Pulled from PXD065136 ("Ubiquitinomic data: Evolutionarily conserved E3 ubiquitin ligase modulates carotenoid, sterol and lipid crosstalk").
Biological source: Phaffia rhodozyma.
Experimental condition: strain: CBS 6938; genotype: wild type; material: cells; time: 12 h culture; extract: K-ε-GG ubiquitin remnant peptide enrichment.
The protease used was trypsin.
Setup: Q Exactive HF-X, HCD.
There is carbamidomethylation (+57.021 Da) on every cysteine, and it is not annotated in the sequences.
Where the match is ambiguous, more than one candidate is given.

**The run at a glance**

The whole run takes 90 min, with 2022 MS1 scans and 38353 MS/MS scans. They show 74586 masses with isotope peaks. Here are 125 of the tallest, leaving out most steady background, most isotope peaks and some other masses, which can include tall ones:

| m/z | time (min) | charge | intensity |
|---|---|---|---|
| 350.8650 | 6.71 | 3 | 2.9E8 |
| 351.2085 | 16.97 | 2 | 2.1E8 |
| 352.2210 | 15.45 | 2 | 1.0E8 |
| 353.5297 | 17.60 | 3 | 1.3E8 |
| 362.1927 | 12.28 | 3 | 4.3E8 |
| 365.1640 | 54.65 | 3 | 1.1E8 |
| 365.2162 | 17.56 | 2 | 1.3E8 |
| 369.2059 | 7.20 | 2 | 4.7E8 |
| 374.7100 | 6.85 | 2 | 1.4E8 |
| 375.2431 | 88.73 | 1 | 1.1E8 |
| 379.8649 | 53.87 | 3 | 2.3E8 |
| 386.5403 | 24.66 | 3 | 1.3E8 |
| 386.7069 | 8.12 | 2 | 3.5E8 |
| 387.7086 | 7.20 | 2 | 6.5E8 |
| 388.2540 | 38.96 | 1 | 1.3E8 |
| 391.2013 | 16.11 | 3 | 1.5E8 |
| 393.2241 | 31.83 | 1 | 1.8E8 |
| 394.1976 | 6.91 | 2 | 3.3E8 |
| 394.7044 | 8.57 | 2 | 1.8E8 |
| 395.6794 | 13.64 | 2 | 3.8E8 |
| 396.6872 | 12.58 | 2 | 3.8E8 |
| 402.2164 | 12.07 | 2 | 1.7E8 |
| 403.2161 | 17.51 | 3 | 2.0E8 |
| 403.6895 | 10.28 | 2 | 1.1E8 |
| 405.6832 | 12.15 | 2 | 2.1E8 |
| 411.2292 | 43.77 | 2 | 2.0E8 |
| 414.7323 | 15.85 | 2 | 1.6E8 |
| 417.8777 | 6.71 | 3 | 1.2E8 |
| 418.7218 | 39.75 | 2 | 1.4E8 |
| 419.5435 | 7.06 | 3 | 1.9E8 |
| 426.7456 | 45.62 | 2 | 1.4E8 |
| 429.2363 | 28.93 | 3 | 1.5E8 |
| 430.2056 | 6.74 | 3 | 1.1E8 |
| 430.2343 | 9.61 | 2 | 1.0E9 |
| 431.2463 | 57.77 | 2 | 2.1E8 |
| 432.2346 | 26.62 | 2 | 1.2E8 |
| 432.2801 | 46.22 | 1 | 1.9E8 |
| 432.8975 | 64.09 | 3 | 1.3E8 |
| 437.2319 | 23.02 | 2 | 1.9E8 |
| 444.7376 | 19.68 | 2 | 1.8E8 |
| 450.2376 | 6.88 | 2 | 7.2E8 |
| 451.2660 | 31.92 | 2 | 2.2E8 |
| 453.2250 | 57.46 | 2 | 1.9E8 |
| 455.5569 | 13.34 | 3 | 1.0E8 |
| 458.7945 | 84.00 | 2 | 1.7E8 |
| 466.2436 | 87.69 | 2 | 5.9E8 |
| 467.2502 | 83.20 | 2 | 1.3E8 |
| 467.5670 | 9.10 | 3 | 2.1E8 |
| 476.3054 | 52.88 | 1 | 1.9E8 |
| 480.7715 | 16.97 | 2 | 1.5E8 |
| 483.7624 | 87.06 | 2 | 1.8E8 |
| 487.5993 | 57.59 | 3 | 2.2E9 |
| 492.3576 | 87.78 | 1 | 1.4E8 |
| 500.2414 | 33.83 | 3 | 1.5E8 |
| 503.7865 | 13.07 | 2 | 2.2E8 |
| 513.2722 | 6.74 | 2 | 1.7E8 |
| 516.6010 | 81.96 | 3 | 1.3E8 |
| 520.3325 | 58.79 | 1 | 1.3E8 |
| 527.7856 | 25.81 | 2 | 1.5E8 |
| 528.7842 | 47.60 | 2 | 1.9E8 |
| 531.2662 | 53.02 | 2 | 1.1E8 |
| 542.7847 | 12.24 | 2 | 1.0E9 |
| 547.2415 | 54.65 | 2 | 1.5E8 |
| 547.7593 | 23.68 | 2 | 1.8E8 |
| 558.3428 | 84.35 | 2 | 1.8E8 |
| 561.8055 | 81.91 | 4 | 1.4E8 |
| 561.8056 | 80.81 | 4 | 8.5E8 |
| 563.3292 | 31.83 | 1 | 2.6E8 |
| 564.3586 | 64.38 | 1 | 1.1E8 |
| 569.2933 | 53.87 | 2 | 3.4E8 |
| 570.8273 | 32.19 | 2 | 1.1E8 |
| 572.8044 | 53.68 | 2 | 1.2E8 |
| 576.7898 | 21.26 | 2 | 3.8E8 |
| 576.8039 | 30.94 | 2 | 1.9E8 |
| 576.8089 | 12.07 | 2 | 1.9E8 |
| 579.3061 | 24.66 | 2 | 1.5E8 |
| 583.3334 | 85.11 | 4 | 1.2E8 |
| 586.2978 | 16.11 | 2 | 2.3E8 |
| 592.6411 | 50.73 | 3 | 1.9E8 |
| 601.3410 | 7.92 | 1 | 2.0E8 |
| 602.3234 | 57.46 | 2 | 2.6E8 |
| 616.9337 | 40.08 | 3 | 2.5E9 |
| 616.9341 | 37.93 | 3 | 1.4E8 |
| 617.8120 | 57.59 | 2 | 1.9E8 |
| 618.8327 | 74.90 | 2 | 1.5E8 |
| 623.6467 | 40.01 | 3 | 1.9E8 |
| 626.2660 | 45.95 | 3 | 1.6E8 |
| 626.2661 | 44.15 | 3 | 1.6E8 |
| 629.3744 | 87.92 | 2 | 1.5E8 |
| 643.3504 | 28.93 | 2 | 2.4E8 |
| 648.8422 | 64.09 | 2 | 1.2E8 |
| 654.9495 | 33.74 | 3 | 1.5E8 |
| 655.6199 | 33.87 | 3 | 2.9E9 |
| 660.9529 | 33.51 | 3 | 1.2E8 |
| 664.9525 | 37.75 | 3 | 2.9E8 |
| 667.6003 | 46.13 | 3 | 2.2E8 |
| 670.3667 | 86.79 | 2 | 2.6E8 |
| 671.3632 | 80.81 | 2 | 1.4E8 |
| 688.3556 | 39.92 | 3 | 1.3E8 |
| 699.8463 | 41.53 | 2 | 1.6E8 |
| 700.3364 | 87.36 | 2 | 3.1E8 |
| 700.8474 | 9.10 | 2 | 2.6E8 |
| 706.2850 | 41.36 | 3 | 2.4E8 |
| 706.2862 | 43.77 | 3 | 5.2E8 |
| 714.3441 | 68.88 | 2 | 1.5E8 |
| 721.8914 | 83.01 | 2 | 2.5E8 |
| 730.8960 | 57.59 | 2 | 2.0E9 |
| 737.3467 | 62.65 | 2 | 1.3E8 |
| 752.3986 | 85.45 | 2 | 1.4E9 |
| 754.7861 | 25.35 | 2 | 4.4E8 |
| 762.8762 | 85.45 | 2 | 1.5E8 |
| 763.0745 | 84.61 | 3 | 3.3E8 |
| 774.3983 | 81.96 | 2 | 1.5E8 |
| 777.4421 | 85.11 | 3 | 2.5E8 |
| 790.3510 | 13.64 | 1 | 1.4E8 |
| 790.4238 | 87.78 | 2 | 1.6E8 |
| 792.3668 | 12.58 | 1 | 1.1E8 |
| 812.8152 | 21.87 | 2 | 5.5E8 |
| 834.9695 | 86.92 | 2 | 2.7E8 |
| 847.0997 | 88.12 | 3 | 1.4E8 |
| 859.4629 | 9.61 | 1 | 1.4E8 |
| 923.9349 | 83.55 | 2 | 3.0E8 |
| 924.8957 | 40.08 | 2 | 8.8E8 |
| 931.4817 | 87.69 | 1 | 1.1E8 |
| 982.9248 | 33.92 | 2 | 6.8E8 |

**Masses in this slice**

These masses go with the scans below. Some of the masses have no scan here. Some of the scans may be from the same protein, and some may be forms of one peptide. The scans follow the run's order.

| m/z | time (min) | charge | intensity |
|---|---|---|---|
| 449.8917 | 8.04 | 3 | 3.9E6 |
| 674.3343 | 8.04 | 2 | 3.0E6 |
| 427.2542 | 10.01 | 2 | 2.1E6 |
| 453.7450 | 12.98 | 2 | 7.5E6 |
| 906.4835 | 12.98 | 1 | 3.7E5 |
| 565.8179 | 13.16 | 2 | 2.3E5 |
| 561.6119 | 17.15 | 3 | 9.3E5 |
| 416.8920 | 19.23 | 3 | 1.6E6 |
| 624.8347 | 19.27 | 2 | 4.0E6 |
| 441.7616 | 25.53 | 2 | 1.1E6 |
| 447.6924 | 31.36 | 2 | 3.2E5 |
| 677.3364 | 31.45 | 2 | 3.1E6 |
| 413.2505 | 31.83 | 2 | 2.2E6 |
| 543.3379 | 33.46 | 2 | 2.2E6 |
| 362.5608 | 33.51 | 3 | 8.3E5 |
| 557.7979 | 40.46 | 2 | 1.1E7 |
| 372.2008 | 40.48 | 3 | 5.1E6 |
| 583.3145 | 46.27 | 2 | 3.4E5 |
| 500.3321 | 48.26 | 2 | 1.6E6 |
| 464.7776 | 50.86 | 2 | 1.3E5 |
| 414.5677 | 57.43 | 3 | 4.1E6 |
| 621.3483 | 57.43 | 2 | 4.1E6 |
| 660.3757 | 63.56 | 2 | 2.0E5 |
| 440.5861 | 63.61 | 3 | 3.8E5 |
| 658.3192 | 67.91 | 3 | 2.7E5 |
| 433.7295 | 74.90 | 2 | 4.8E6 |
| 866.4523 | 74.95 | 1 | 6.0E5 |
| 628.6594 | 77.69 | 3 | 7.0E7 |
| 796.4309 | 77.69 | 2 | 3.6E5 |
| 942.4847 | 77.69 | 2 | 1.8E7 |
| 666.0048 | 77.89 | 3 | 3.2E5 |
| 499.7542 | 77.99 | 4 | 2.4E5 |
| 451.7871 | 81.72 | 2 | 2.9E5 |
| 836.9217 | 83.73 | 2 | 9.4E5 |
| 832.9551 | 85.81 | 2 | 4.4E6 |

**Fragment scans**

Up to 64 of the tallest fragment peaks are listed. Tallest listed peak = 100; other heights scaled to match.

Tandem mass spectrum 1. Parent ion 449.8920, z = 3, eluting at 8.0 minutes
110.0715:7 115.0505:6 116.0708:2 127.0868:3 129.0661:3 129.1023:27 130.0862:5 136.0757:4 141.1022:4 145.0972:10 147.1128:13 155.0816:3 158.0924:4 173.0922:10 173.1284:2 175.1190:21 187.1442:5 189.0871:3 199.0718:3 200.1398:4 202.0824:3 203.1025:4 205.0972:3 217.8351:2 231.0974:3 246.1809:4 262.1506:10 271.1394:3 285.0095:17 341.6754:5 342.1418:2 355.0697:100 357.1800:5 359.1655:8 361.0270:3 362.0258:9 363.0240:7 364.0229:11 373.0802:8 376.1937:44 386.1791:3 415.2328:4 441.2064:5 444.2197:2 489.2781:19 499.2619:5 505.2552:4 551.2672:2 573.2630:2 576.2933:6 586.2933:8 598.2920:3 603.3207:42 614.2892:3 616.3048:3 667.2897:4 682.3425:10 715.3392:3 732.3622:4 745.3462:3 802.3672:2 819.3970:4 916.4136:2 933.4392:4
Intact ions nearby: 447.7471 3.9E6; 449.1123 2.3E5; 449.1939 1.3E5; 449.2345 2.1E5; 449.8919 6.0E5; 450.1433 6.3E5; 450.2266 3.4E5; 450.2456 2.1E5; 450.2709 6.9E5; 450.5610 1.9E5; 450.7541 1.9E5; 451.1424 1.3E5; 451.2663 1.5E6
Rank 1: ATK(gg)NSENINSR
Est. probability: 99%
Matched peaks:
ion	m/z
y1	175.12
y2	262.15
y3	376.19
y4	489.28
y5	603.32
y6	732.36
y7	819.40
y8	933.44
b2	173.09
b3	415.23
b5	616.30
b6	745.35
y1-17	158.09
y3-17	359.17
y5-17	586.29
y6-17	715.34
y7-17	802.37
y8-17	916.41
b2-18	155.08
b5-18	598.29
a2	145.10
prec-17^3+	444.22
internal ENI	357.18
internal K(gg)NSE	573.26

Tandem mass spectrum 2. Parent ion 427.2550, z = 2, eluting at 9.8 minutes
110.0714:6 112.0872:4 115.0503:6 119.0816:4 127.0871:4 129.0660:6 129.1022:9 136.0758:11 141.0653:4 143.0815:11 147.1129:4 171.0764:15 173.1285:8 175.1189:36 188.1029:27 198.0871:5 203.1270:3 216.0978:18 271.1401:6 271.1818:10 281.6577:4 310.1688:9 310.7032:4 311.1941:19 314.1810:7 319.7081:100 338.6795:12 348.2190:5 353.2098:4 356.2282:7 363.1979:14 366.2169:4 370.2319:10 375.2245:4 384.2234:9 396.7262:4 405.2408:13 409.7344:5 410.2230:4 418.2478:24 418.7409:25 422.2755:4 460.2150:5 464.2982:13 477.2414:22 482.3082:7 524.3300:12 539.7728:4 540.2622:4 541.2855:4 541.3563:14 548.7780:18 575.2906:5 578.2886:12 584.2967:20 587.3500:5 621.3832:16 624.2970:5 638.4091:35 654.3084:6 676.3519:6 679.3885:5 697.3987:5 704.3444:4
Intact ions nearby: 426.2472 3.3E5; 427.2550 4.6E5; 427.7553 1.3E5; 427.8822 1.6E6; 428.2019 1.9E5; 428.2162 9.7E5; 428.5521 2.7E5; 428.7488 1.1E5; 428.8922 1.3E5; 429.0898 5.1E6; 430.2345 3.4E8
Rank 1: NTPPLRR
Est. probability: 90%
Matched peaks:
ion	m/z
y1	175.12
y4	541.36
y4^2+	271.18
y5	638.41
y5^2+	319.71
y6^2+	370.23
b2	216.10
b6	679.39
y4-17	524.33
y5-17	621.38
y5-17^2+	311.19
b2-18	198.09
a2	188.10
prec-18^2+	418.25
prec-17^2+	418.74
internal PPLR	464.30
imm R-17	112.09

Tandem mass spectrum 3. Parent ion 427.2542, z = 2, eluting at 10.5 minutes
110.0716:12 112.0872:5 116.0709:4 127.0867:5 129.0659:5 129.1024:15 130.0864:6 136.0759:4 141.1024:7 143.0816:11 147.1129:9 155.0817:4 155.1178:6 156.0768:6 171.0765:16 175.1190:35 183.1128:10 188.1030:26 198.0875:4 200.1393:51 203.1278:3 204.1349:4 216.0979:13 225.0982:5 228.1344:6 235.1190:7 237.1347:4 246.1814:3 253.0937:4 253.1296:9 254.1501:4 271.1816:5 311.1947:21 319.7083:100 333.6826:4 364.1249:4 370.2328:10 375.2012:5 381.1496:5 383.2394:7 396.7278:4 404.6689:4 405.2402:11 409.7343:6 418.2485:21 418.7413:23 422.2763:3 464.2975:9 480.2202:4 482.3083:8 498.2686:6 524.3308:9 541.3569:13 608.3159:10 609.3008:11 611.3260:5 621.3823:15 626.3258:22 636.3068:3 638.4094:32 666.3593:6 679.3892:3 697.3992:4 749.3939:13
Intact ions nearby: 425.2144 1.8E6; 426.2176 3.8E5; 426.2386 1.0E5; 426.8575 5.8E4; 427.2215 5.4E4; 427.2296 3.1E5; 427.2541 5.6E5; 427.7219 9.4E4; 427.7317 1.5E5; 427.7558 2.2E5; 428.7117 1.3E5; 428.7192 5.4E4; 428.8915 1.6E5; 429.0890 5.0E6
The same precursor as scan 2. Shared peaks include that scan's b2, b6, y1, y4, y4^2+, y5, y5^2+ and y6^2+.
Rank 1: NTPPLRR
Est. probability: 85%
Matched peaks:
ion	m/z
y1	175.12
y4	541.36
y4^2+	271.18
y5	638.41
y5^2+	319.71
y6^2+	370.23
b2	216.10
b6	679.39
y4-17	524.33
y5-17	621.38
y5-17^2+	311.19
b2-18	198.09
a2	188.10
prec-18^2+	418.25
prec-17^2+	418.74
internal PPLR	464.30
imm R-17	112.09

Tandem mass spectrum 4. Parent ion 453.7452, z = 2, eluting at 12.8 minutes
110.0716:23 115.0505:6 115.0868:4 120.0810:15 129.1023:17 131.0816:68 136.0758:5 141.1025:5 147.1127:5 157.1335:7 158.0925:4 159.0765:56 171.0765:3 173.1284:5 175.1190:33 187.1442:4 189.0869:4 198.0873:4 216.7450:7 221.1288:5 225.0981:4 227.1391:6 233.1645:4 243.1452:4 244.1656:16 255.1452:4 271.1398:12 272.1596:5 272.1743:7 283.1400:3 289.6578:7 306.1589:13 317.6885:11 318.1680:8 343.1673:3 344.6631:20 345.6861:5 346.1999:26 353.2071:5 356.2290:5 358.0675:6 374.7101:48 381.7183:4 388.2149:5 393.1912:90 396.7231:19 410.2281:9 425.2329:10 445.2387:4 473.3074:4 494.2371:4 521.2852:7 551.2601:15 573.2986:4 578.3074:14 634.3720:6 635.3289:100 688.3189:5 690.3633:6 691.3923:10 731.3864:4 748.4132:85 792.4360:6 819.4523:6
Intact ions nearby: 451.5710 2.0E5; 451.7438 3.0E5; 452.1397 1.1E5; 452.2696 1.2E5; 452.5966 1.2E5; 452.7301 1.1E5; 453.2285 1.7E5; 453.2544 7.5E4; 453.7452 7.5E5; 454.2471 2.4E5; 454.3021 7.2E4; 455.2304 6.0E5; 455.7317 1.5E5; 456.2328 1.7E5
Rank 1: SALK(gg)SMR
Est. probability: 99%
Matched peaks:
ion	m/z
y1	175.12
y2	306.16
y3	393.19
y4	635.33
y4^2+	318.17
y5	748.41
y5^2+	374.71
y6	819.45
y6^2+	410.23
b2	159.08
b3	272.16
y1-17	158.09
y5-17	731.39
a2	131.08
a3	244.17
internal LK(gg)	356.23

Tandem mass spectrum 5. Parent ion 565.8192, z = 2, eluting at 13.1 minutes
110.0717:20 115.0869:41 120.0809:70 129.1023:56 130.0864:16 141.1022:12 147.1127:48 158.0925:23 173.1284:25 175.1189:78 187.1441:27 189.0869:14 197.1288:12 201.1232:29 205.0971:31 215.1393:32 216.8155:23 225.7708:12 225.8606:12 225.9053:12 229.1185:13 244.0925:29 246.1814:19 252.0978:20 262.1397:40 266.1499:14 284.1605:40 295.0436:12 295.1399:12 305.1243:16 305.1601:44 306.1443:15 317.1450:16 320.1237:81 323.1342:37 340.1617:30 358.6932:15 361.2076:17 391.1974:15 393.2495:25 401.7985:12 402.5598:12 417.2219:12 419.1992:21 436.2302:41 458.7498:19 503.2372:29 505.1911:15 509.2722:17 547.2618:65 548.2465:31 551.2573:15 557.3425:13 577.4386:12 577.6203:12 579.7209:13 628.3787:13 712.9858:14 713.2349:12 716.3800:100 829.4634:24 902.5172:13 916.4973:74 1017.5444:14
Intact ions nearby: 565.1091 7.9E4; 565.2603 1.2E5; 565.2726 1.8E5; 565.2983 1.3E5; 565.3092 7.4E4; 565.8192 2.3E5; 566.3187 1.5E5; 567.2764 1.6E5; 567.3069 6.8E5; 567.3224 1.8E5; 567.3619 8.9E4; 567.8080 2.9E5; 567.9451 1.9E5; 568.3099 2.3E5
Rank 1: none found

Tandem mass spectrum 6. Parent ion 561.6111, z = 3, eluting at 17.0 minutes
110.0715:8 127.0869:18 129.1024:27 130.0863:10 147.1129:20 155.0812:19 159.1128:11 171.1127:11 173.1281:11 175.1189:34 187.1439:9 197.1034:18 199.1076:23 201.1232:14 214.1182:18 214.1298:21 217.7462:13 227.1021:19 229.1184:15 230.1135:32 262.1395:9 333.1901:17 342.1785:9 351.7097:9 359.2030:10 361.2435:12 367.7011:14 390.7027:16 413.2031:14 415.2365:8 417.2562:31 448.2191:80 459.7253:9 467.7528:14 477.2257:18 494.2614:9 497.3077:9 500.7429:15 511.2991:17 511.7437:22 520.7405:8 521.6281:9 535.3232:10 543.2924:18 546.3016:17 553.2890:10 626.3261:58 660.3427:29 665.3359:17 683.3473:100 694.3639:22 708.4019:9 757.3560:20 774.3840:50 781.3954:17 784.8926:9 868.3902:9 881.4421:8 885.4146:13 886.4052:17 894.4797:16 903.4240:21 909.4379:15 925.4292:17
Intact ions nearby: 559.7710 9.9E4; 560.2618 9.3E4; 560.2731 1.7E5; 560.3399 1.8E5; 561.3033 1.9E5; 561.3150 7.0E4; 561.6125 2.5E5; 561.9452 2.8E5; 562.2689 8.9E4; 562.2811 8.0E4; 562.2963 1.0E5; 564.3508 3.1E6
Rank 1: GRPSLDGPENNEK(gg)R
Est. probability: 99%
Matched peaks:
ion	m/z
y1	175.12
y2	417.26
y3	546.30
y4	660.34
y5	774.38
y6	903.42
y7^2+	500.74
b2	214.13
b5	511.30
b6	626.33
b7	683.35
b7^2+	342.18
b8^2+	390.70
b9	909.44
y5-17	757.36
y6-18	885.41
y6-17	886.41
y8-17^2+	520.74
b2-17	197.10
b7-18	665.34
a9	881.44
internal GP-28	127.09
internal GP	155.08
internal SL-28	173.13
internal PE-28	199.11
internal SL	201.12
internal PE	227.10
internal LD	229.12
internal PSLD	413.20

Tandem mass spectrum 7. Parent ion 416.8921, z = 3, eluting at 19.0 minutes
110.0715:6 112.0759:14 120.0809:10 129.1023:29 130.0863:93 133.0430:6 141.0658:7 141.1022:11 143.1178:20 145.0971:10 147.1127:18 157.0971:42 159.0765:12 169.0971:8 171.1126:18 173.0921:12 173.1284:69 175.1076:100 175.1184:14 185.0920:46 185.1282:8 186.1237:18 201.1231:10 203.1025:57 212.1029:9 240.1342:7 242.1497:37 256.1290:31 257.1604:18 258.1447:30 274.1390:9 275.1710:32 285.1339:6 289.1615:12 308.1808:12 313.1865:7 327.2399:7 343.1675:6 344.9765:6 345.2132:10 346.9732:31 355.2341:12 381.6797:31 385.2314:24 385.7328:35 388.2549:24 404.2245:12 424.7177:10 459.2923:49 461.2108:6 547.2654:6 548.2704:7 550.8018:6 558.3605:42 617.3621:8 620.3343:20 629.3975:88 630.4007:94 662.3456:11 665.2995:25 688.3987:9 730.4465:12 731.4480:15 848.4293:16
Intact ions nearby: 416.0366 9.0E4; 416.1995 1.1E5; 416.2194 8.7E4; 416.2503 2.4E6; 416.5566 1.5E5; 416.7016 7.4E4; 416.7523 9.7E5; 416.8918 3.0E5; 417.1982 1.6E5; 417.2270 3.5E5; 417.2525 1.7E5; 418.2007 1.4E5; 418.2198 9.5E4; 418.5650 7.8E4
Rank 1: TVSICASGKPTK
Est. probability: 99%
Matched peaks:
ion	m/z
y1	147.11
y3	345.21
y6	617.36
y7	688.40
y8	848.43
y8^2+	424.72
b2	201.12
y1-18	129.10
y1-17	130.09
a2	173.13
imm C(cam)	133.04

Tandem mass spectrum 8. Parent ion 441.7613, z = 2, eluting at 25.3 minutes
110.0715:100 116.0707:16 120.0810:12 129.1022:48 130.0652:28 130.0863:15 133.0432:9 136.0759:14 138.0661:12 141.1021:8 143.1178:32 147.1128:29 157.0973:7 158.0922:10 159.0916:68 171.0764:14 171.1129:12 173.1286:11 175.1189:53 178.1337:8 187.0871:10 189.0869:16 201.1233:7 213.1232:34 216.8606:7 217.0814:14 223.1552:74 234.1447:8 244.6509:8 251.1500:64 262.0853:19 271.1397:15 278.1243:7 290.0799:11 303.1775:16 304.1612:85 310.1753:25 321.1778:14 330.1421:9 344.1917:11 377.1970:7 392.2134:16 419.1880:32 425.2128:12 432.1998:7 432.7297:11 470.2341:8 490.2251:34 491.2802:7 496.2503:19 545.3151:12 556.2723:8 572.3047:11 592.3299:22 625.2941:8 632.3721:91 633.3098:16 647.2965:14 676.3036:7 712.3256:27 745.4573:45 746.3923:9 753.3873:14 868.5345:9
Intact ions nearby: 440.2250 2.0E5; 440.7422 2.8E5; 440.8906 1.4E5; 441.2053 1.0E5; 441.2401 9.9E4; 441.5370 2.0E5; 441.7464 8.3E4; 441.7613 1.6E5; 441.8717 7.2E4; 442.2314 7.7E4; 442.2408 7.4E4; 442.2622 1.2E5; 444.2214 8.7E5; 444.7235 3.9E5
Rank 1: HLSVLASR
Est. probability: 70%
Alternative assignments: HLNVKGSK - 5%
The evidence is split between these peptides.
Matched peaks, taking the likeliest candidate:
ion	m/z
y1	175.12
y6	632.37
y7	745.46
b2	251.15
y1-17	158.09
a2	223.16
imm H	110.07

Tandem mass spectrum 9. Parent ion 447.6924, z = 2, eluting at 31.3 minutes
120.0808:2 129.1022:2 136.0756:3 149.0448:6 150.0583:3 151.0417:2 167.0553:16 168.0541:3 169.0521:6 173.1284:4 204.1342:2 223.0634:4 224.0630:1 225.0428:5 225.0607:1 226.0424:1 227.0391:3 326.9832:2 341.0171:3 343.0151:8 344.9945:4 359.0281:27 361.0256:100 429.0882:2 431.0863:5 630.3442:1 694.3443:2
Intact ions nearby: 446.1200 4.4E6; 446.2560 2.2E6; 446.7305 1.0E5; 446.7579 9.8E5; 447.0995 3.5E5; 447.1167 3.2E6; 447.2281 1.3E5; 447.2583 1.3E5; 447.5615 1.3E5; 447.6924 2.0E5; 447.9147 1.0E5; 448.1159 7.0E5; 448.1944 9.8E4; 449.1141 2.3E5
Rank 1: no peptide assigned

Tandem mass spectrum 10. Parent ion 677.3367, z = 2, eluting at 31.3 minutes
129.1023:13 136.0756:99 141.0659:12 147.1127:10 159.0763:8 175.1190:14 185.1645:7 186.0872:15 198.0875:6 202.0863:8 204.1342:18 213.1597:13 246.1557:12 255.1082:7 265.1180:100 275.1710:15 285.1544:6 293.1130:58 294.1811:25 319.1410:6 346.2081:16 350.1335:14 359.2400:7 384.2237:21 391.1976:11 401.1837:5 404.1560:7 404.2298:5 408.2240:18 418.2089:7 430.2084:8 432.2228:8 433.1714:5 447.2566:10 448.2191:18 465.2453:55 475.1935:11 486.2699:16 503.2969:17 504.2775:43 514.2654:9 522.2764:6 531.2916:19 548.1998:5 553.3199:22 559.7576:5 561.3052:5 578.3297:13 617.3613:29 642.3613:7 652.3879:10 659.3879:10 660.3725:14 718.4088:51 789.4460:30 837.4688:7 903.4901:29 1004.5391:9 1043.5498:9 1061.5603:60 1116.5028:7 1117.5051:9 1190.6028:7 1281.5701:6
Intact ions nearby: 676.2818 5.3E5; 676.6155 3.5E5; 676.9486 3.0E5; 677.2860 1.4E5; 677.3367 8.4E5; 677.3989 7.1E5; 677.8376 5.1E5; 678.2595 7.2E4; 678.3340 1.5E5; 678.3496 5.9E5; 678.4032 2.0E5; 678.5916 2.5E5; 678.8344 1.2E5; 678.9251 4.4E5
Rank 1: YEGTNATLGTAAGK
Est. probability: 99%
Matched peaks:
ion	m/z
y1	147.11
y2	204.13
y3	275.17
y4	346.21
y5	447.26
y6	504.28
y7	617.36
y8	718.41
y9	789.45
y10	903.49
y11	1004.54
y12	1061.56
y13	1190.60
b2	293.11
b3	350.13
y1-18	129.10
y6-18	486.27
y12-18	1043.55
y12-18^2+	522.28
b4-18	433.17
b5-17	548.20
a2	265.12
internal GT-18	141.07
internal GT	159.08
internal NA	186.09
imm Y	136.08

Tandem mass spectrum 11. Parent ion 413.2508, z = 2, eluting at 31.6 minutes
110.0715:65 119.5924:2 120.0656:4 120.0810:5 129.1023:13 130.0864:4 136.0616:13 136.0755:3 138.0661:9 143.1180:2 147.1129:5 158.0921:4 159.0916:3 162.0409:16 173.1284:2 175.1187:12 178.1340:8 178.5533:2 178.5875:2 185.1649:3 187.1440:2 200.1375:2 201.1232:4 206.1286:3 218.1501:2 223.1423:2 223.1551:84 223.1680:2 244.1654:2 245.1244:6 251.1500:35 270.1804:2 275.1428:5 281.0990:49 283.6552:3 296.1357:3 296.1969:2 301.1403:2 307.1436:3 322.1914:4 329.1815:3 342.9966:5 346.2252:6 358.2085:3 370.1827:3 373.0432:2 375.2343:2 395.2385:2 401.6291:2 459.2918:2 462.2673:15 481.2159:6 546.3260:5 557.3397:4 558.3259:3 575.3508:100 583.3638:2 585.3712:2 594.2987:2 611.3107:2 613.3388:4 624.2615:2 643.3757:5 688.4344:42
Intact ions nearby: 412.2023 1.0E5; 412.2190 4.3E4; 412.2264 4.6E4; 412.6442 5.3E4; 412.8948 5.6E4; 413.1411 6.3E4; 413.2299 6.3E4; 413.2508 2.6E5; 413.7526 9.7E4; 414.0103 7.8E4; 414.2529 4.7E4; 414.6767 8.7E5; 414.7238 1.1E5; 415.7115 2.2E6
Rank 1: HILSLSR
Est. probability: 99%
Matched peaks:
ion	m/z
y1	175.12
y3	375.23
y4	462.27
y5	575.35
y6	688.43
b2	251.15
y1-17	158.09
y2-17	245.12
y3-17	358.21
y5-18	557.34
y5-17	558.33
b3-18	346.23
a2	223.16
internal LS-28	173.13
internal LS	201.12
imm H	110.07

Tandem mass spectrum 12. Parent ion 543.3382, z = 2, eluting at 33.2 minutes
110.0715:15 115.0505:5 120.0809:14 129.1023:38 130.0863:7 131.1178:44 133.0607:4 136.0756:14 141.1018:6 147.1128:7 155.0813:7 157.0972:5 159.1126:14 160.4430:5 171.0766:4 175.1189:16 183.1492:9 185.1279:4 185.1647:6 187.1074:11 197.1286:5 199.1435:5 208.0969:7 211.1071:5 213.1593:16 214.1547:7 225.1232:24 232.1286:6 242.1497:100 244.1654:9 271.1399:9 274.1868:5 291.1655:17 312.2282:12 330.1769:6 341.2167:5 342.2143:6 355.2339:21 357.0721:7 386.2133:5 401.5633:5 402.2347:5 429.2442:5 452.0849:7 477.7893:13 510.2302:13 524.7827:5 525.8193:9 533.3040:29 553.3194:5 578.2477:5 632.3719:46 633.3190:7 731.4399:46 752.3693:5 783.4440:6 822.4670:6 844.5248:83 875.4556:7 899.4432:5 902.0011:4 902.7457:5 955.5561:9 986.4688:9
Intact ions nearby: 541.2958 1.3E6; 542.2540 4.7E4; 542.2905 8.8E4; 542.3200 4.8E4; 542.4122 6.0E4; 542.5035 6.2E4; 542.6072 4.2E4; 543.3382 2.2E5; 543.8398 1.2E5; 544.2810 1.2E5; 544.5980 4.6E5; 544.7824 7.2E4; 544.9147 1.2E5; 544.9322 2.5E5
Rank 1: LQLVVK(gg)SGK
Est. probability: 99%
Matched peaks:
ion	m/z
y1	147.11
y3	291.17
y4	533.30
y5	632.37
y6	731.44
y7	844.52
b2	242.15
b3	355.23
y1-18	129.10
y1-17	130.09
y2-17	187.11
y8-17	955.56
y8-18^2+	477.79
b2-17	225.12
a2	214.15
internal LV-28	185.16
internal VV	199.14
internal LV	213.16
internal LVV	312.23
internal K(gg)S	330.18
internal QLV	341.22
internal VK(gg)	342.21
internal VK(gg)S	429.24

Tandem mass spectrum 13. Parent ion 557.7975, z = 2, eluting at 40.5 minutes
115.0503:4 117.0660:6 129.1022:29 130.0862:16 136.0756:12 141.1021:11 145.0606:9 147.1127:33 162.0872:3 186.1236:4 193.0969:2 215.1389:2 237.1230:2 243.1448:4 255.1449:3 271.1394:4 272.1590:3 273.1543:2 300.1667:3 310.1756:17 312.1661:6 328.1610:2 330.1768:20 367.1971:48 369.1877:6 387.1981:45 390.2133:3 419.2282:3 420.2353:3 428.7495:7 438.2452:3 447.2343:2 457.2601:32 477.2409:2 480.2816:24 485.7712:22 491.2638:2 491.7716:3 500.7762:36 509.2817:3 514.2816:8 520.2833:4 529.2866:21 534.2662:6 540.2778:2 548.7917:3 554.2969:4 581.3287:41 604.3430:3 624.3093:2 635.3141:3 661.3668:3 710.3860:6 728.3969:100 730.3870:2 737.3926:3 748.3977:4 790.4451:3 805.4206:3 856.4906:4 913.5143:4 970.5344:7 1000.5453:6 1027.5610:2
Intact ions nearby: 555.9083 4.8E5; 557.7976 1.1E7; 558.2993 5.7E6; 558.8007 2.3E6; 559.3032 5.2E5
Rank 1: SGK(gg)FTLGYK
Est. probability: 99%
Matched peaks:
ion	m/z
y1	147.11
y2	310.18
y3	367.20
y4	480.28
y5	581.33
y6	728.40
y7	970.53
y7^2+	485.77
y8	1027.56
y8^2+	514.28
b2	145.06
b3	387.20
b4	534.27
b5	635.31
b6	748.40
b7	805.42
y1-18	129.10
y1-17	130.09
y6-18	710.39
b3-18	369.19
b6-18	730.39
a2	117.07
prec-18^2+	548.79
internal TL	215.14
internal TLG	272.16
internal GK(gg)	300.17
internal K(gg)F	390.21
internal FTLG	419.23
internal GK(gg)F	447.23
internal K(gg)FT	491.26
internal K(gg)FTL	604.34
imm Y	136.08

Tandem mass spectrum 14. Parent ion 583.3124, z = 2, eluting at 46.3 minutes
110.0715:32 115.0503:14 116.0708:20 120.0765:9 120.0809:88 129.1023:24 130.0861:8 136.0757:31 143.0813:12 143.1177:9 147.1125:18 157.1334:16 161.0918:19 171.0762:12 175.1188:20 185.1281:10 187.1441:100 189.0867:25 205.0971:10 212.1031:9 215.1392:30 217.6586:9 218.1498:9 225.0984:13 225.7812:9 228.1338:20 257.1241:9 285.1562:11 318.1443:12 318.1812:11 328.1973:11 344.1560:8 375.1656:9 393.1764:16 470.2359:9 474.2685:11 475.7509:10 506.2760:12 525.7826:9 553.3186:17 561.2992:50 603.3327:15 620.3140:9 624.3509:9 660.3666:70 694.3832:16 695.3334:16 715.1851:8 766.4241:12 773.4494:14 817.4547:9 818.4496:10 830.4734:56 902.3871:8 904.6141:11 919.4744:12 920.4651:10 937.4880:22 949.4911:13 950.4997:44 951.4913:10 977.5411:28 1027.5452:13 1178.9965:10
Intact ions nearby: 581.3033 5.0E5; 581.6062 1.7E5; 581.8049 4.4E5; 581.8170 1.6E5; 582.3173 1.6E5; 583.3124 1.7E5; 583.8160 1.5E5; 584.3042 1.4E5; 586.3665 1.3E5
Rank 1: STFGIVSQQAK
Est. probability: 99%
Matched peaks:
ion	m/z
y1	147.11
y2	218.15
y4	474.27
y5	561.30
y6	660.37
y7	773.45
y8	830.47
y9	977.54
b2	189.09
b4	393.18
y1-18	129.10
y1-17	130.09
y3-18	328.20
b2-18	171.08
b3-18	318.14
b4-18	375.17
a2	161.09
internal FGI	318.18
internal SQQ	344.16
imm F	120.08

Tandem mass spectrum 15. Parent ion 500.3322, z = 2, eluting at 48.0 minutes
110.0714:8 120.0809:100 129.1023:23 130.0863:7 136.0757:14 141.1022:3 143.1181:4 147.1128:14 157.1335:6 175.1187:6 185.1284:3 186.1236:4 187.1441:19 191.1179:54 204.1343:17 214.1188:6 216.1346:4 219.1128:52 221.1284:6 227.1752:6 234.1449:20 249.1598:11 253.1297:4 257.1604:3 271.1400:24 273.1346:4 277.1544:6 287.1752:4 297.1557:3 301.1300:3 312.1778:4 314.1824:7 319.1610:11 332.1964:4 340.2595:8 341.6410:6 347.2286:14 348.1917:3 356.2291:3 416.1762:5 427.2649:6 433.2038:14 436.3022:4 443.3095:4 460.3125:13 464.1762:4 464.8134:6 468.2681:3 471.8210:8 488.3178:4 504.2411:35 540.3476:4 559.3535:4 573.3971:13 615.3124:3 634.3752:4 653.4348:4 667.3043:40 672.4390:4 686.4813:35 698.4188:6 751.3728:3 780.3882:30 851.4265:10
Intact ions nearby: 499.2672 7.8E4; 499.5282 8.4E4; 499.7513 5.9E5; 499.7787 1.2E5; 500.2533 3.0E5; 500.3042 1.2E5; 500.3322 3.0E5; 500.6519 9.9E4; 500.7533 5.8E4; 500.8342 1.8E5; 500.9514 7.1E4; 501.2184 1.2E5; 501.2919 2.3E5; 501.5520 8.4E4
Rank 1: AK(gg)LILLSK
Est. probability: 99%
Matched peaks:
ion	m/z
y1	147.11
y2	234.14
y3	347.23
y4	460.31
y5	573.40
y6	686.48
y7^2+	464.81
b2	314.18
b3	427.26
b4	540.35
b5	653.43
y1-18	129.10
y1-17	130.09
y2-18	216.13
b2-17	297.16
Probably mixed in: FALYANDGK (2+), giving y2 204.13, b2 219.11, y3 319.16, b3 332.20, y4 433.20, y5 504.24, y6 667.30, y7 780.39, y8 851.43

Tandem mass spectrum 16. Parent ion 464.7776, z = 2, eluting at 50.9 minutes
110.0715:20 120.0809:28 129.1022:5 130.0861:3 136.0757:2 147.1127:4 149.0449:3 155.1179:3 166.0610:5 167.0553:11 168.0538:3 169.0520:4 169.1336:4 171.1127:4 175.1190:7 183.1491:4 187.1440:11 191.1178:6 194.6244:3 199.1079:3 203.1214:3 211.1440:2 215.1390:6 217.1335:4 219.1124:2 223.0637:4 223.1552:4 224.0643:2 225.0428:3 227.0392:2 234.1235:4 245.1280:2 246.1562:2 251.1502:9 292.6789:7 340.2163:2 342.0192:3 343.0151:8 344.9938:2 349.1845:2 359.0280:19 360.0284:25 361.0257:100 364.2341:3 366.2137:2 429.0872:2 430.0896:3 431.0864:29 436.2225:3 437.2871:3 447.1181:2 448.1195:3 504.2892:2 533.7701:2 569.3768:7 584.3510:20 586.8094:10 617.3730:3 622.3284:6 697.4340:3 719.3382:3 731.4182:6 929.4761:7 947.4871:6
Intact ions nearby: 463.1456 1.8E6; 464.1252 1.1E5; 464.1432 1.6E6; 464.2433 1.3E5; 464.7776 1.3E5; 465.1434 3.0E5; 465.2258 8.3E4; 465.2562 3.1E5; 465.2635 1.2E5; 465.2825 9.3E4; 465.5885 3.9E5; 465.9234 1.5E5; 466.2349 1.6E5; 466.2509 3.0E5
Rank 1: VMQPLLAR with an M+1 precursor
Est. probability: 60%
Matched peaks:
ion	m/z
y1	175.12
y2	246.16
y5	569.38
y6	697.43
a2	203.12

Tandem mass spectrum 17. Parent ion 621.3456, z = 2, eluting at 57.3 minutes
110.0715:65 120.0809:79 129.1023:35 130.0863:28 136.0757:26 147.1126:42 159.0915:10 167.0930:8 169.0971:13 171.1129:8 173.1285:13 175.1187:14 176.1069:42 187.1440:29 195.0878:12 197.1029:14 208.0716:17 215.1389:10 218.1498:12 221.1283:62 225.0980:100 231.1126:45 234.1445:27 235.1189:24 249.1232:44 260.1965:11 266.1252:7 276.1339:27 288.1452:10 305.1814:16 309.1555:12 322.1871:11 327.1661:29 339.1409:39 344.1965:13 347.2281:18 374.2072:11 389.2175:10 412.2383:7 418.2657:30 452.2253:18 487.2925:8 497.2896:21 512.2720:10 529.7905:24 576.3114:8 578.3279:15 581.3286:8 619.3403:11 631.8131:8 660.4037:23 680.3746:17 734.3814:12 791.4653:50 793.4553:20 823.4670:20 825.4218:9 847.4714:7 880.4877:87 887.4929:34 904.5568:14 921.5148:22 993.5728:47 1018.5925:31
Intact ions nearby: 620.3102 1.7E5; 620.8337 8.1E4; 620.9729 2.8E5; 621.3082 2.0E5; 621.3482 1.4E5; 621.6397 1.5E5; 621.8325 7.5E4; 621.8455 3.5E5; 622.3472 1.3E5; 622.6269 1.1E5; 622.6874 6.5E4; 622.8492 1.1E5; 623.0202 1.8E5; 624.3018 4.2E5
Rank 1: FTLGYK(gg)SALK
Est. probability: 99%
Matched peaks:
ion	m/z
y1	147.11
y2	260.20
y4	418.27
y5	660.40
y6	823.47
y6^2+	412.24
y7	880.49
y8	993.57
y8^2+	497.29
b2	249.12
y1-18	129.10
y1-17	130.09
b2-18	231.11
b3-18	344.20
a2	221.13
internal LGYK(gg)	576.31
imm F	120.08
imm Y	136.08

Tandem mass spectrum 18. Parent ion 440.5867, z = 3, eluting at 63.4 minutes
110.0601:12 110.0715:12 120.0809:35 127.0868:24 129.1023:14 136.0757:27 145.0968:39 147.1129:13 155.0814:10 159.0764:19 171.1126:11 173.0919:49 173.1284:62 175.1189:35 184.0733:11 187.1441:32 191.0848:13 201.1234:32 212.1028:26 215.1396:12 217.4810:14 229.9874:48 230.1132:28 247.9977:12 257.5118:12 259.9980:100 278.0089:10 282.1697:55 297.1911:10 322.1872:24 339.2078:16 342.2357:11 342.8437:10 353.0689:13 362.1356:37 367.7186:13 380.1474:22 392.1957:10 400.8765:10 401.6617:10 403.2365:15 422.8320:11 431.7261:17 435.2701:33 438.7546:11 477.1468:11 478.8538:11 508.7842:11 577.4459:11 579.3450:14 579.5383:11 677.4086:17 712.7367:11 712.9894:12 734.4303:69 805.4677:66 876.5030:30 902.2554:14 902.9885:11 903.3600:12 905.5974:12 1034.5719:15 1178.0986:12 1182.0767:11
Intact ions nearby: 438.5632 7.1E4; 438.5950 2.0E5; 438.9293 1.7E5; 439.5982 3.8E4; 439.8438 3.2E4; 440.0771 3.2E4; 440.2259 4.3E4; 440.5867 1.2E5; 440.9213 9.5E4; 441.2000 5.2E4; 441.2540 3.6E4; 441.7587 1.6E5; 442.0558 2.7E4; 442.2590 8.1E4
Rank 1: ATLGTAAGK(gg)LFR
Est. probability: 99%
Matched peaks:
ion	m/z
y1	175.12
y2	322.19
y3	435.27
y4	677.41
y4^2+	339.21
y5	734.43
y5^2+	367.72
y6	805.47
y6^2+	403.24
y7	876.50
y7^2+	438.75
y9	1034.57
b2	173.09
y9-18^2+	508.78
b2-18	155.08
a2	145.10
internal GTA-18	212.10
internal GTA	230.11
imm F	120.08

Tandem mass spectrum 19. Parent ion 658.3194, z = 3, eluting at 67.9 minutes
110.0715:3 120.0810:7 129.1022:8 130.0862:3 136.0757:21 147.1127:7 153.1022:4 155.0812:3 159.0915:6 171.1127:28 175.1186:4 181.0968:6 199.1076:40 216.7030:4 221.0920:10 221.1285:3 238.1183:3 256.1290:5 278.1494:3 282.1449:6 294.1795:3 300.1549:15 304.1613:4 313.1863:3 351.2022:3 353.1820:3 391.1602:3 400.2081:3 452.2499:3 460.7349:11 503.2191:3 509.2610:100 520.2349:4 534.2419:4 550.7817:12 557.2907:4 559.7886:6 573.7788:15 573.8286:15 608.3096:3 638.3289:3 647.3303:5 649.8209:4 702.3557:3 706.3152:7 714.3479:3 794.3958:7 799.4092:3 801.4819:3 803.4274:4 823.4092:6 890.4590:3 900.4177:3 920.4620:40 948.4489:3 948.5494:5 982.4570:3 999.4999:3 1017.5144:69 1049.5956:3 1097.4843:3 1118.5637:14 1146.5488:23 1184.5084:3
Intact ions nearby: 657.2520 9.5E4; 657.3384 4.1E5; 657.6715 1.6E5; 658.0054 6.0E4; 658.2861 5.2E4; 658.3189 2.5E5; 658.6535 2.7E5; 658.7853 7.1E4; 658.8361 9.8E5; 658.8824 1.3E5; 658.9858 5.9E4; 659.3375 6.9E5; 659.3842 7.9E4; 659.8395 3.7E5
Rank 1: YGVGSTYVPTK(gg)WSEER
Est. probability: 90%
Matched peaks:
ion	m/z
y1	175.12
y2	304.16
y4	520.23
y5	706.32
y6	948.45
y8	1146.55
y8^2+	573.78
b2	221.09
imm Y	136.08
imm W	159.09
Probably mixed in: TPTPPGQWTGFK (2+), giving y1 147.11, b2 199.11, y2 294.18, b3 300.15, y3 351.20, y4 452.25, y5 638.33, y7 823.41, y8 920.46, y9 1017.51, y10 1118.56

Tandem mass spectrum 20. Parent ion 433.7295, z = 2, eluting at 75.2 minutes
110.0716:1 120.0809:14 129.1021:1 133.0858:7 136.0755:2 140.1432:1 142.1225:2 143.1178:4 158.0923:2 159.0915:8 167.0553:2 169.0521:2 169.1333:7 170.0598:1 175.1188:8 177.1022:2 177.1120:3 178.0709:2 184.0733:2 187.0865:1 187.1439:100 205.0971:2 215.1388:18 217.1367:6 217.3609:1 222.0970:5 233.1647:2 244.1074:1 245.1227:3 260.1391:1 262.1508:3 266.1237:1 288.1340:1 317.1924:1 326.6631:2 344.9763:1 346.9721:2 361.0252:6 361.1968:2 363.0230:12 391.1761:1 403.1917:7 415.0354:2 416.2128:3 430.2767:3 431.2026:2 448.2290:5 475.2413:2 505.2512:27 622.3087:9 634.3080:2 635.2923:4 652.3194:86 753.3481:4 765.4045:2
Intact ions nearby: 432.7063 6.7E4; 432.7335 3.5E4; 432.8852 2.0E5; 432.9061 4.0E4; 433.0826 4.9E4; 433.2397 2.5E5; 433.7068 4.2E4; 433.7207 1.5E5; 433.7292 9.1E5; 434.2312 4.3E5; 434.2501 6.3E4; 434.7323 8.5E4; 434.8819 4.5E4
Rank 1: TLFGWSR
Est. probability: 99%
Matched peaks:
ion	m/z
y1	175.12
y2	262.15
y3	448.23
y4	505.25
y5	652.32
y5^2+	326.66
y6	765.40
b2	215.14
y1-17	158.09
y2-17	245.12
y3-17	431.20
y5-18	634.31
y5-17	635.29
a2	187.14
internal FG-28	177.10
internal FG	205.10
internal GW	244.11
internal FGW	391.18
imm F	120.08
imm W	159.09

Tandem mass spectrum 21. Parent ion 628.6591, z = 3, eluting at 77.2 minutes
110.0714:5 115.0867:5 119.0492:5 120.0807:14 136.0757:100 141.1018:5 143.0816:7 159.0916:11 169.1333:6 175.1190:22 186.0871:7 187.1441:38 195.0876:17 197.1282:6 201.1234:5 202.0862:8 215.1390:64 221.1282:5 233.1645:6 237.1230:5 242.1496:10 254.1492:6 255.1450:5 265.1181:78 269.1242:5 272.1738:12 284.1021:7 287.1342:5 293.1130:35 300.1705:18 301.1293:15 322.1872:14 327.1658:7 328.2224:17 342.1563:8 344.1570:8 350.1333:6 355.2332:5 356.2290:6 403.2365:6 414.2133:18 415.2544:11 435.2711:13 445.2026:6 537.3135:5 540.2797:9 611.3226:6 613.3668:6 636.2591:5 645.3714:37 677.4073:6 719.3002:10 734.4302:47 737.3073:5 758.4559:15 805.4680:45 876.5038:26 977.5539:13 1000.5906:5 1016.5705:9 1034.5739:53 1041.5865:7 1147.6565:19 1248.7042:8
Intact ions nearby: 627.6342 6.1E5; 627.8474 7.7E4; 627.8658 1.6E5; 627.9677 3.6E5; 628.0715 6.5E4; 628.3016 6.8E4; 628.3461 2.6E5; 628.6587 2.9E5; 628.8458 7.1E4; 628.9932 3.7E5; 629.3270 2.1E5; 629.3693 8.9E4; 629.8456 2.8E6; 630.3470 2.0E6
Against scan 18, this peptide measures about 564.22 Da heavier. Shared peaks include scan 18's y2, y3, y4, y5, y6, y6^2+, y7 and y9. Shifted by that mass: scan 18's b2 to 737.31 (b7 here).
Rank 1: YEGTNATLGTAAGK(gg)LFR
Est. probability: 99%
Matched peaks:
ion	m/z
y1	175.12
y2	322.19
y3	435.27
y4	677.41
y5	734.43
y6	805.47
y6^2+	403.24
y7	876.50
y8	977.55
y9	1034.57
y10	1147.66
y11	1248.70
b2	293.11
b3	350.13
b6	636.26
b7	737.31
y9-18	1016.57
b7-18	719.30
a2	265.12
internal AA-28	115.09
internal AA	143.08
internal NA	186.09
internal TL-28	187.14
internal TL-18	197.13
internal TL	215.14
internal TNA-18	269.12
internal TNA	287.13
internal GTNA	344.16
internal K(gg)L	356.23
imm F	120.08
imm Y	136.08

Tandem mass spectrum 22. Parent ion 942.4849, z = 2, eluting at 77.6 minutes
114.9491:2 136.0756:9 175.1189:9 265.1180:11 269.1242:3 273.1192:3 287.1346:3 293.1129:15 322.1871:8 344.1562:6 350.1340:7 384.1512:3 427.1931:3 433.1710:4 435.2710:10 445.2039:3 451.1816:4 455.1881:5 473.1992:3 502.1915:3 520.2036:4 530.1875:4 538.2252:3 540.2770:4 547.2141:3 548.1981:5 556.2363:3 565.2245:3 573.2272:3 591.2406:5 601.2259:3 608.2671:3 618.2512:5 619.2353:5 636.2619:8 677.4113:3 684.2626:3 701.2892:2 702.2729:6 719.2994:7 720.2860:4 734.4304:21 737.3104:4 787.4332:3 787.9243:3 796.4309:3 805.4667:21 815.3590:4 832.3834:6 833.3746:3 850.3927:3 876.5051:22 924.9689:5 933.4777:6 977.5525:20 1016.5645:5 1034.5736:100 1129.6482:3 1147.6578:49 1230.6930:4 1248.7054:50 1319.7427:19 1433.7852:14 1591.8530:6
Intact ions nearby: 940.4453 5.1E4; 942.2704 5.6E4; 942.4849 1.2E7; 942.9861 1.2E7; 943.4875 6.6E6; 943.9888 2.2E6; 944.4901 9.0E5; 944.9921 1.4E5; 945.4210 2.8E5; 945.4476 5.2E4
Same neutral mass as scan 21, at another charge and at about the same time. Recurring here: that scan's y4, y5, y6, y7, y8, y9, y10 and y11.
Rank 1: YEGTNATLGTAAGK(gg)LFR
Est. probability: 99%
Matched peaks:
ion	m/z
y1	175.12
y2	322.19
y3	435.27
y4	677.41
y5	734.43
y6	805.47
y7	876.51
y8	977.55
y9	1034.57
y10	1147.66
y11	1248.71
y12	1319.74
y13	1433.79
y15	1591.85
y15^2+	796.43
b2	293.11
b3	350.13
b4	451.18
b5	565.22
b6	636.26
b7	737.31
b8	850.39
y9-18	1016.56
y10-18	1129.65
y11-18	1230.69
y15-18^2+	787.43
y15-17^2+	787.92
b4-18	433.17
b5-18	547.21
b5-17	548.20
b6-18	618.25
b6-17	619.24
b7-18	719.30
b7-17	720.29
b8-18	832.38
b8-17	833.37
a2	265.12
a6	608.27
prec-18^2+	933.48
internal TNA-18	269.12
internal GTN	273.12
internal TNA	287.13
internal GTNA	344.16
imm Y	136.08

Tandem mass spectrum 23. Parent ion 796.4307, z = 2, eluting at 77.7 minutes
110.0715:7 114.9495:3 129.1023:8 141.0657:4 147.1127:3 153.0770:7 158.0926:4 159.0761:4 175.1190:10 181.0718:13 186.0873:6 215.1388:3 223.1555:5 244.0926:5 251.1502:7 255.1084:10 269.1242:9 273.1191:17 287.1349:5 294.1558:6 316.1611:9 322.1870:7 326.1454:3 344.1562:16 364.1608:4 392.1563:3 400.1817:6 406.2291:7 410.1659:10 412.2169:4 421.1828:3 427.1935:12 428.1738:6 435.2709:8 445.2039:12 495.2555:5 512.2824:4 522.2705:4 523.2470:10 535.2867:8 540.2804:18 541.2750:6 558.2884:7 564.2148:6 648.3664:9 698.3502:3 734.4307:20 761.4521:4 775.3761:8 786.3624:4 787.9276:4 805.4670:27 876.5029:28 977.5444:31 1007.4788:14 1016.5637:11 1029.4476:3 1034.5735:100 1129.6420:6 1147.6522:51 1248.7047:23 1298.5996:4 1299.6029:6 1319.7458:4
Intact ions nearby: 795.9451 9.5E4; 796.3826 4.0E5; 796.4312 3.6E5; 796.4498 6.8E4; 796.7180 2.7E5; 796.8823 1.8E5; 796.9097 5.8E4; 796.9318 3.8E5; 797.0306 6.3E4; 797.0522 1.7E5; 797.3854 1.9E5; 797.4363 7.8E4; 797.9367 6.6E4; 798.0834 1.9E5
Against scan 18, the neutral mass is about 272.11 Da heavier. The peaks in common include that scan's y1, y2, y3, y5, y6, y7 and y9. Shifted by that mass: scan 18's b2 to 445.20 (b5 here).
Rank 1: GTNATLGTAAGK(gg)LFR
Est. probability: 99%
Matched peaks:
ion	m/z
y1	175.12
y2	322.19
y3	435.27
y5	734.43
y6	805.47
y7	876.50
y8	977.54
y9	1034.57
y10	1147.65
y11	1248.70
y12	1319.75
b2	159.08
b3	273.12
b4	344.16
b5	445.20
b6	558.29
y1-17	158.09
y9-18	1016.56
y10-18	1129.64
b2-18	141.07
b3-18	255.11
b4-18	326.15
b5-18	427.19
b5-17	428.17
b6-18	540.28
b8-18	698.35
a4	316.16
internal NA	186.09
internal TL	215.14
internal TNA-18	269.12
internal TNA	287.13

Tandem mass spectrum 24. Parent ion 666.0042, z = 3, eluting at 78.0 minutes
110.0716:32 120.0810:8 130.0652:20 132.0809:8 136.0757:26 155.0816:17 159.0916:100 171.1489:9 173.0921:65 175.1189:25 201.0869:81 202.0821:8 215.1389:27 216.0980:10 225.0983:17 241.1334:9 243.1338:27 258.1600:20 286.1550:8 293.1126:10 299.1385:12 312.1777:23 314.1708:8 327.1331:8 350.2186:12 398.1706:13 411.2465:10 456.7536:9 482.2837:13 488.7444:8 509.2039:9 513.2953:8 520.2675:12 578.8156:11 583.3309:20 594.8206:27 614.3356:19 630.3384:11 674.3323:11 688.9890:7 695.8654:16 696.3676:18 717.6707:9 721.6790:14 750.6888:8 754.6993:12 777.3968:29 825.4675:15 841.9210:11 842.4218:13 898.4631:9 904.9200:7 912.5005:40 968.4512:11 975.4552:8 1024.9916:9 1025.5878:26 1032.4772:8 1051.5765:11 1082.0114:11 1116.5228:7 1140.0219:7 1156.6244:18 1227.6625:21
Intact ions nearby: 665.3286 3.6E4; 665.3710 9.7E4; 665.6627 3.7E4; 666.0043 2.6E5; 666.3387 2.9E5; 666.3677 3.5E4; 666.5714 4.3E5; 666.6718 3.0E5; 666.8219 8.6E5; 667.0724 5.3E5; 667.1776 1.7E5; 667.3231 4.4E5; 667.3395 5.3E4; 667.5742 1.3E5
Rank 1: AEIEYYAMLSK(gg)TAVHR
Est. probability: 99%
Matched peaks:
ion	m/z
y1	175.12
y2	312.18
y3	411.25
y4	482.28
y5	583.33
y6	825.47
y7	912.50
y7^2+	456.75
y8	1025.59
y8^2+	513.30
y9	1156.62
y9^2+	578.82
y10	1227.66
y10^2+	614.34
y11^2+	695.87
y12^2+	777.40
y13^2+	841.92
y14^2+	898.46
b2	201.09
b3	314.17
a2	173.09
internal EI-28	215.14
internal EI	243.13
internal EY	293.11
internal YY-28	299.14
internal YY	327.13
internal YYA	398.17
imm H	110.07
imm Y	136.08
y11^2+ isotope	696.37
y13^2+ isotope	842.42

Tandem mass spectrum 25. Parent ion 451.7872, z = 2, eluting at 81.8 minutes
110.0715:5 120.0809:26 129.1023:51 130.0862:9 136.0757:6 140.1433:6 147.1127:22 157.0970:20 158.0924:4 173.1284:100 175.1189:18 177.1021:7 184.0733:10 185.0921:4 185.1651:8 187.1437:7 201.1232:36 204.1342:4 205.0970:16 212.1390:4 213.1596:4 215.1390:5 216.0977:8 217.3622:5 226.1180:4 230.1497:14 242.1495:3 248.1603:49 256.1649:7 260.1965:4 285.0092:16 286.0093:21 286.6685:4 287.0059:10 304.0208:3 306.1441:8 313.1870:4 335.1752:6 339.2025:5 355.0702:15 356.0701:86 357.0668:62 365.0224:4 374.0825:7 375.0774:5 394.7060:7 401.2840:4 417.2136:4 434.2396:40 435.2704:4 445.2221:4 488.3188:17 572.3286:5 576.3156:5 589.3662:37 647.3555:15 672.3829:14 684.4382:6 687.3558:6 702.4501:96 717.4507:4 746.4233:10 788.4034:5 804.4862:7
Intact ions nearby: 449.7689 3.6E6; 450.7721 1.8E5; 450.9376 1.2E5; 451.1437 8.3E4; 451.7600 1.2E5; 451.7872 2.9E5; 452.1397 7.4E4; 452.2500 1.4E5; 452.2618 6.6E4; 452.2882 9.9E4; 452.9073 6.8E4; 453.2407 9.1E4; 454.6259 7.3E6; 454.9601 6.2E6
Rank 1: TVLTSLLR
Est. probability: 99%
Matched peaks:
ion	m/z
y1	175.12
y3	401.28
y4	488.32
y5	589.37
y6	702.45
b2	201.12
y1-17	158.09
y6-18	684.44
a2	173.13

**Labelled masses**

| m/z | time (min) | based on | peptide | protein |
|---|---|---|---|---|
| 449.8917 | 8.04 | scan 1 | ATK(gg)NSENINSR | 60s ribosomal protein l30 (A0A0F7SJ26) |
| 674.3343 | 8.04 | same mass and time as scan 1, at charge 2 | ATK(gg)NSENINSR | 60s ribosomal protein l30 (A0A0F7SJ26) |
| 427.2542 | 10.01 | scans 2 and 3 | NTPPLRR | 60s ribosomal protein l30 (A0A0F7SJ26) |
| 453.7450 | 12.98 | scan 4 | SALK(gg)SMR | 60s ribosomal protein l30 (A0A0F7SJ26) |
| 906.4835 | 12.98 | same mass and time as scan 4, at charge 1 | SALK(gg)SMR | 60s ribosomal protein l30 (A0A0F7SJ26) |
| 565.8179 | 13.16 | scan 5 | not assigned | - |
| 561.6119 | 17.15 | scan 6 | GRPSLDGPENNEK(gg)R | Uncharacterized protein (A0A0F7SQJ9) |
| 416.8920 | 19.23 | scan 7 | TVSICASGKPTK | Uncharacterized protein (A0A0F7SQJ9) |
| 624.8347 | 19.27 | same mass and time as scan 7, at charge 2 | TVSICASGKPTK | Uncharacterized protein (A0A0F7SQJ9) |
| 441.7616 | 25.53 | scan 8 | HLSVLASR (uncertain) | Uncharacterized protein (A0A0F7SQJ9), if the peptide is right |
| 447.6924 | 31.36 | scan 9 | not assigned | - |
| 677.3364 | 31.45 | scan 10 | YEGTNATLGTAAGK | 60s ribosomal protein l30 (A0A0F7SJ26) |
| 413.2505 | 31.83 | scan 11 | HILSLSR | Uncharacterized protein (A0A0F7SQJ9) |
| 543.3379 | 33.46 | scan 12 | LQLVVK(gg)SGK | 60s ribosomal protein l30 (A0A0F7SJ26) |
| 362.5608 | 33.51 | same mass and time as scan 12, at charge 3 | LQLVVK(gg)SGK | 60s ribosomal protein l30 (A0A0F7SJ26) |
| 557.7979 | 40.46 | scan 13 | SGK(gg)FTLGYK | 60s ribosomal protein l30 (A0A0F7SJ26) |
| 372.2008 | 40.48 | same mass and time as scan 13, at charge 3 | SGK(gg)FTLGYK | 60s ribosomal protein l30 (A0A0F7SJ26) |
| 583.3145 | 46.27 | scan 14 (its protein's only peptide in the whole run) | STFGIVSQQAK | Splicing factor 3B subunit 4 (A0A0F7SQP5) (rests on one peptide) |
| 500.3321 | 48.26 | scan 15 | AK(gg)LILLSK | 60s ribosomal protein l30 (A0A0F7SJ26) |
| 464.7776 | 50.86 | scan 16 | VMQPLLAR with an M+1 precursor (uncertain) | Uncharacterized protein (A0A0F7SQJ9), if the peptide is right |
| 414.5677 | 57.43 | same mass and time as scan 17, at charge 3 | FTLGYK(gg)SALK | 60s ribosomal protein l30 (A0A0F7SJ26) |
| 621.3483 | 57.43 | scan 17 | FTLGYK(gg)SALK | 60s ribosomal protein l30 (A0A0F7SJ26) |
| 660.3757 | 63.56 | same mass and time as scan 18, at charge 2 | ATLGTAAGK(gg)LFR | 60s ribosomal protein l30 (A0A0F7SJ26) |
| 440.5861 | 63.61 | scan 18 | ATLGTAAGK(gg)LFR | 60s ribosomal protein l30 (A0A0F7SJ26) |
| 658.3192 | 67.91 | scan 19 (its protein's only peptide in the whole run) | YGVGSTYVPTK(gg)WSEER | Uncharacterized protein (A0A0F7STD4) (rests on one peptide) |
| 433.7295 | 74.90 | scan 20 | TLFGWSR | Uncharacterized protein (A0A0F7SQJ9) |
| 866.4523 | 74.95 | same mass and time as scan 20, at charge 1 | TLFGWSR | Uncharacterized protein (A0A0F7SQJ9) |
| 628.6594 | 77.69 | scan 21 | YEGTNATLGTAAGK(gg)LFR | 60s ribosomal protein l30 (A0A0F7SJ26) |
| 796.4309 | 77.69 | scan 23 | GTNATLGTAAGK(gg)LFR | 60s ribosomal protein l30 (A0A0F7SJ26) |
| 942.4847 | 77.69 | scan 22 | YEGTNATLGTAAGK(gg)LFR | 60s ribosomal protein l30 (A0A0F7SJ26) |
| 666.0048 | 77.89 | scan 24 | AEIEYYAMLSK(gg)TAVHR | 60s ribosomal protein l30 (A0A0F7SJ26) |
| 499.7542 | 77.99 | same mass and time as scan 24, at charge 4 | AEIEYYAMLSK(gg)TAVHR | 60s ribosomal protein l30 (A0A0F7SJ26) |
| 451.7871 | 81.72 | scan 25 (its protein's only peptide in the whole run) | TVLTSLLR | PLOD1-3-like GT domain-containing protein (A0A0F7SIX2) (rests on one peptide) |
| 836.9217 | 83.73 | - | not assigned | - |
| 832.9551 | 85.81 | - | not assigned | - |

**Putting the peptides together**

- Scans 1, 2, 3, 4, 10, 12, 13, 15, 17, 18, 21, 22, 23 and 24: 12 peptides of 60s ribosomal protein l30 (A0A0F7SJ26, Phaffia rhodozyma). These scans cover residues 15-47 and 51-98 of its 121 residues.
- Scans 6, 7, 11 and 20: 4 peptides of Uncharacterized protein (A0A0F7SQJ9, Phaffia rhodozyma). These scans cover residues 39-52, 61-67, 294-305 and 563-569 of its 627 residues. Scans 8 and 16 may belong here too.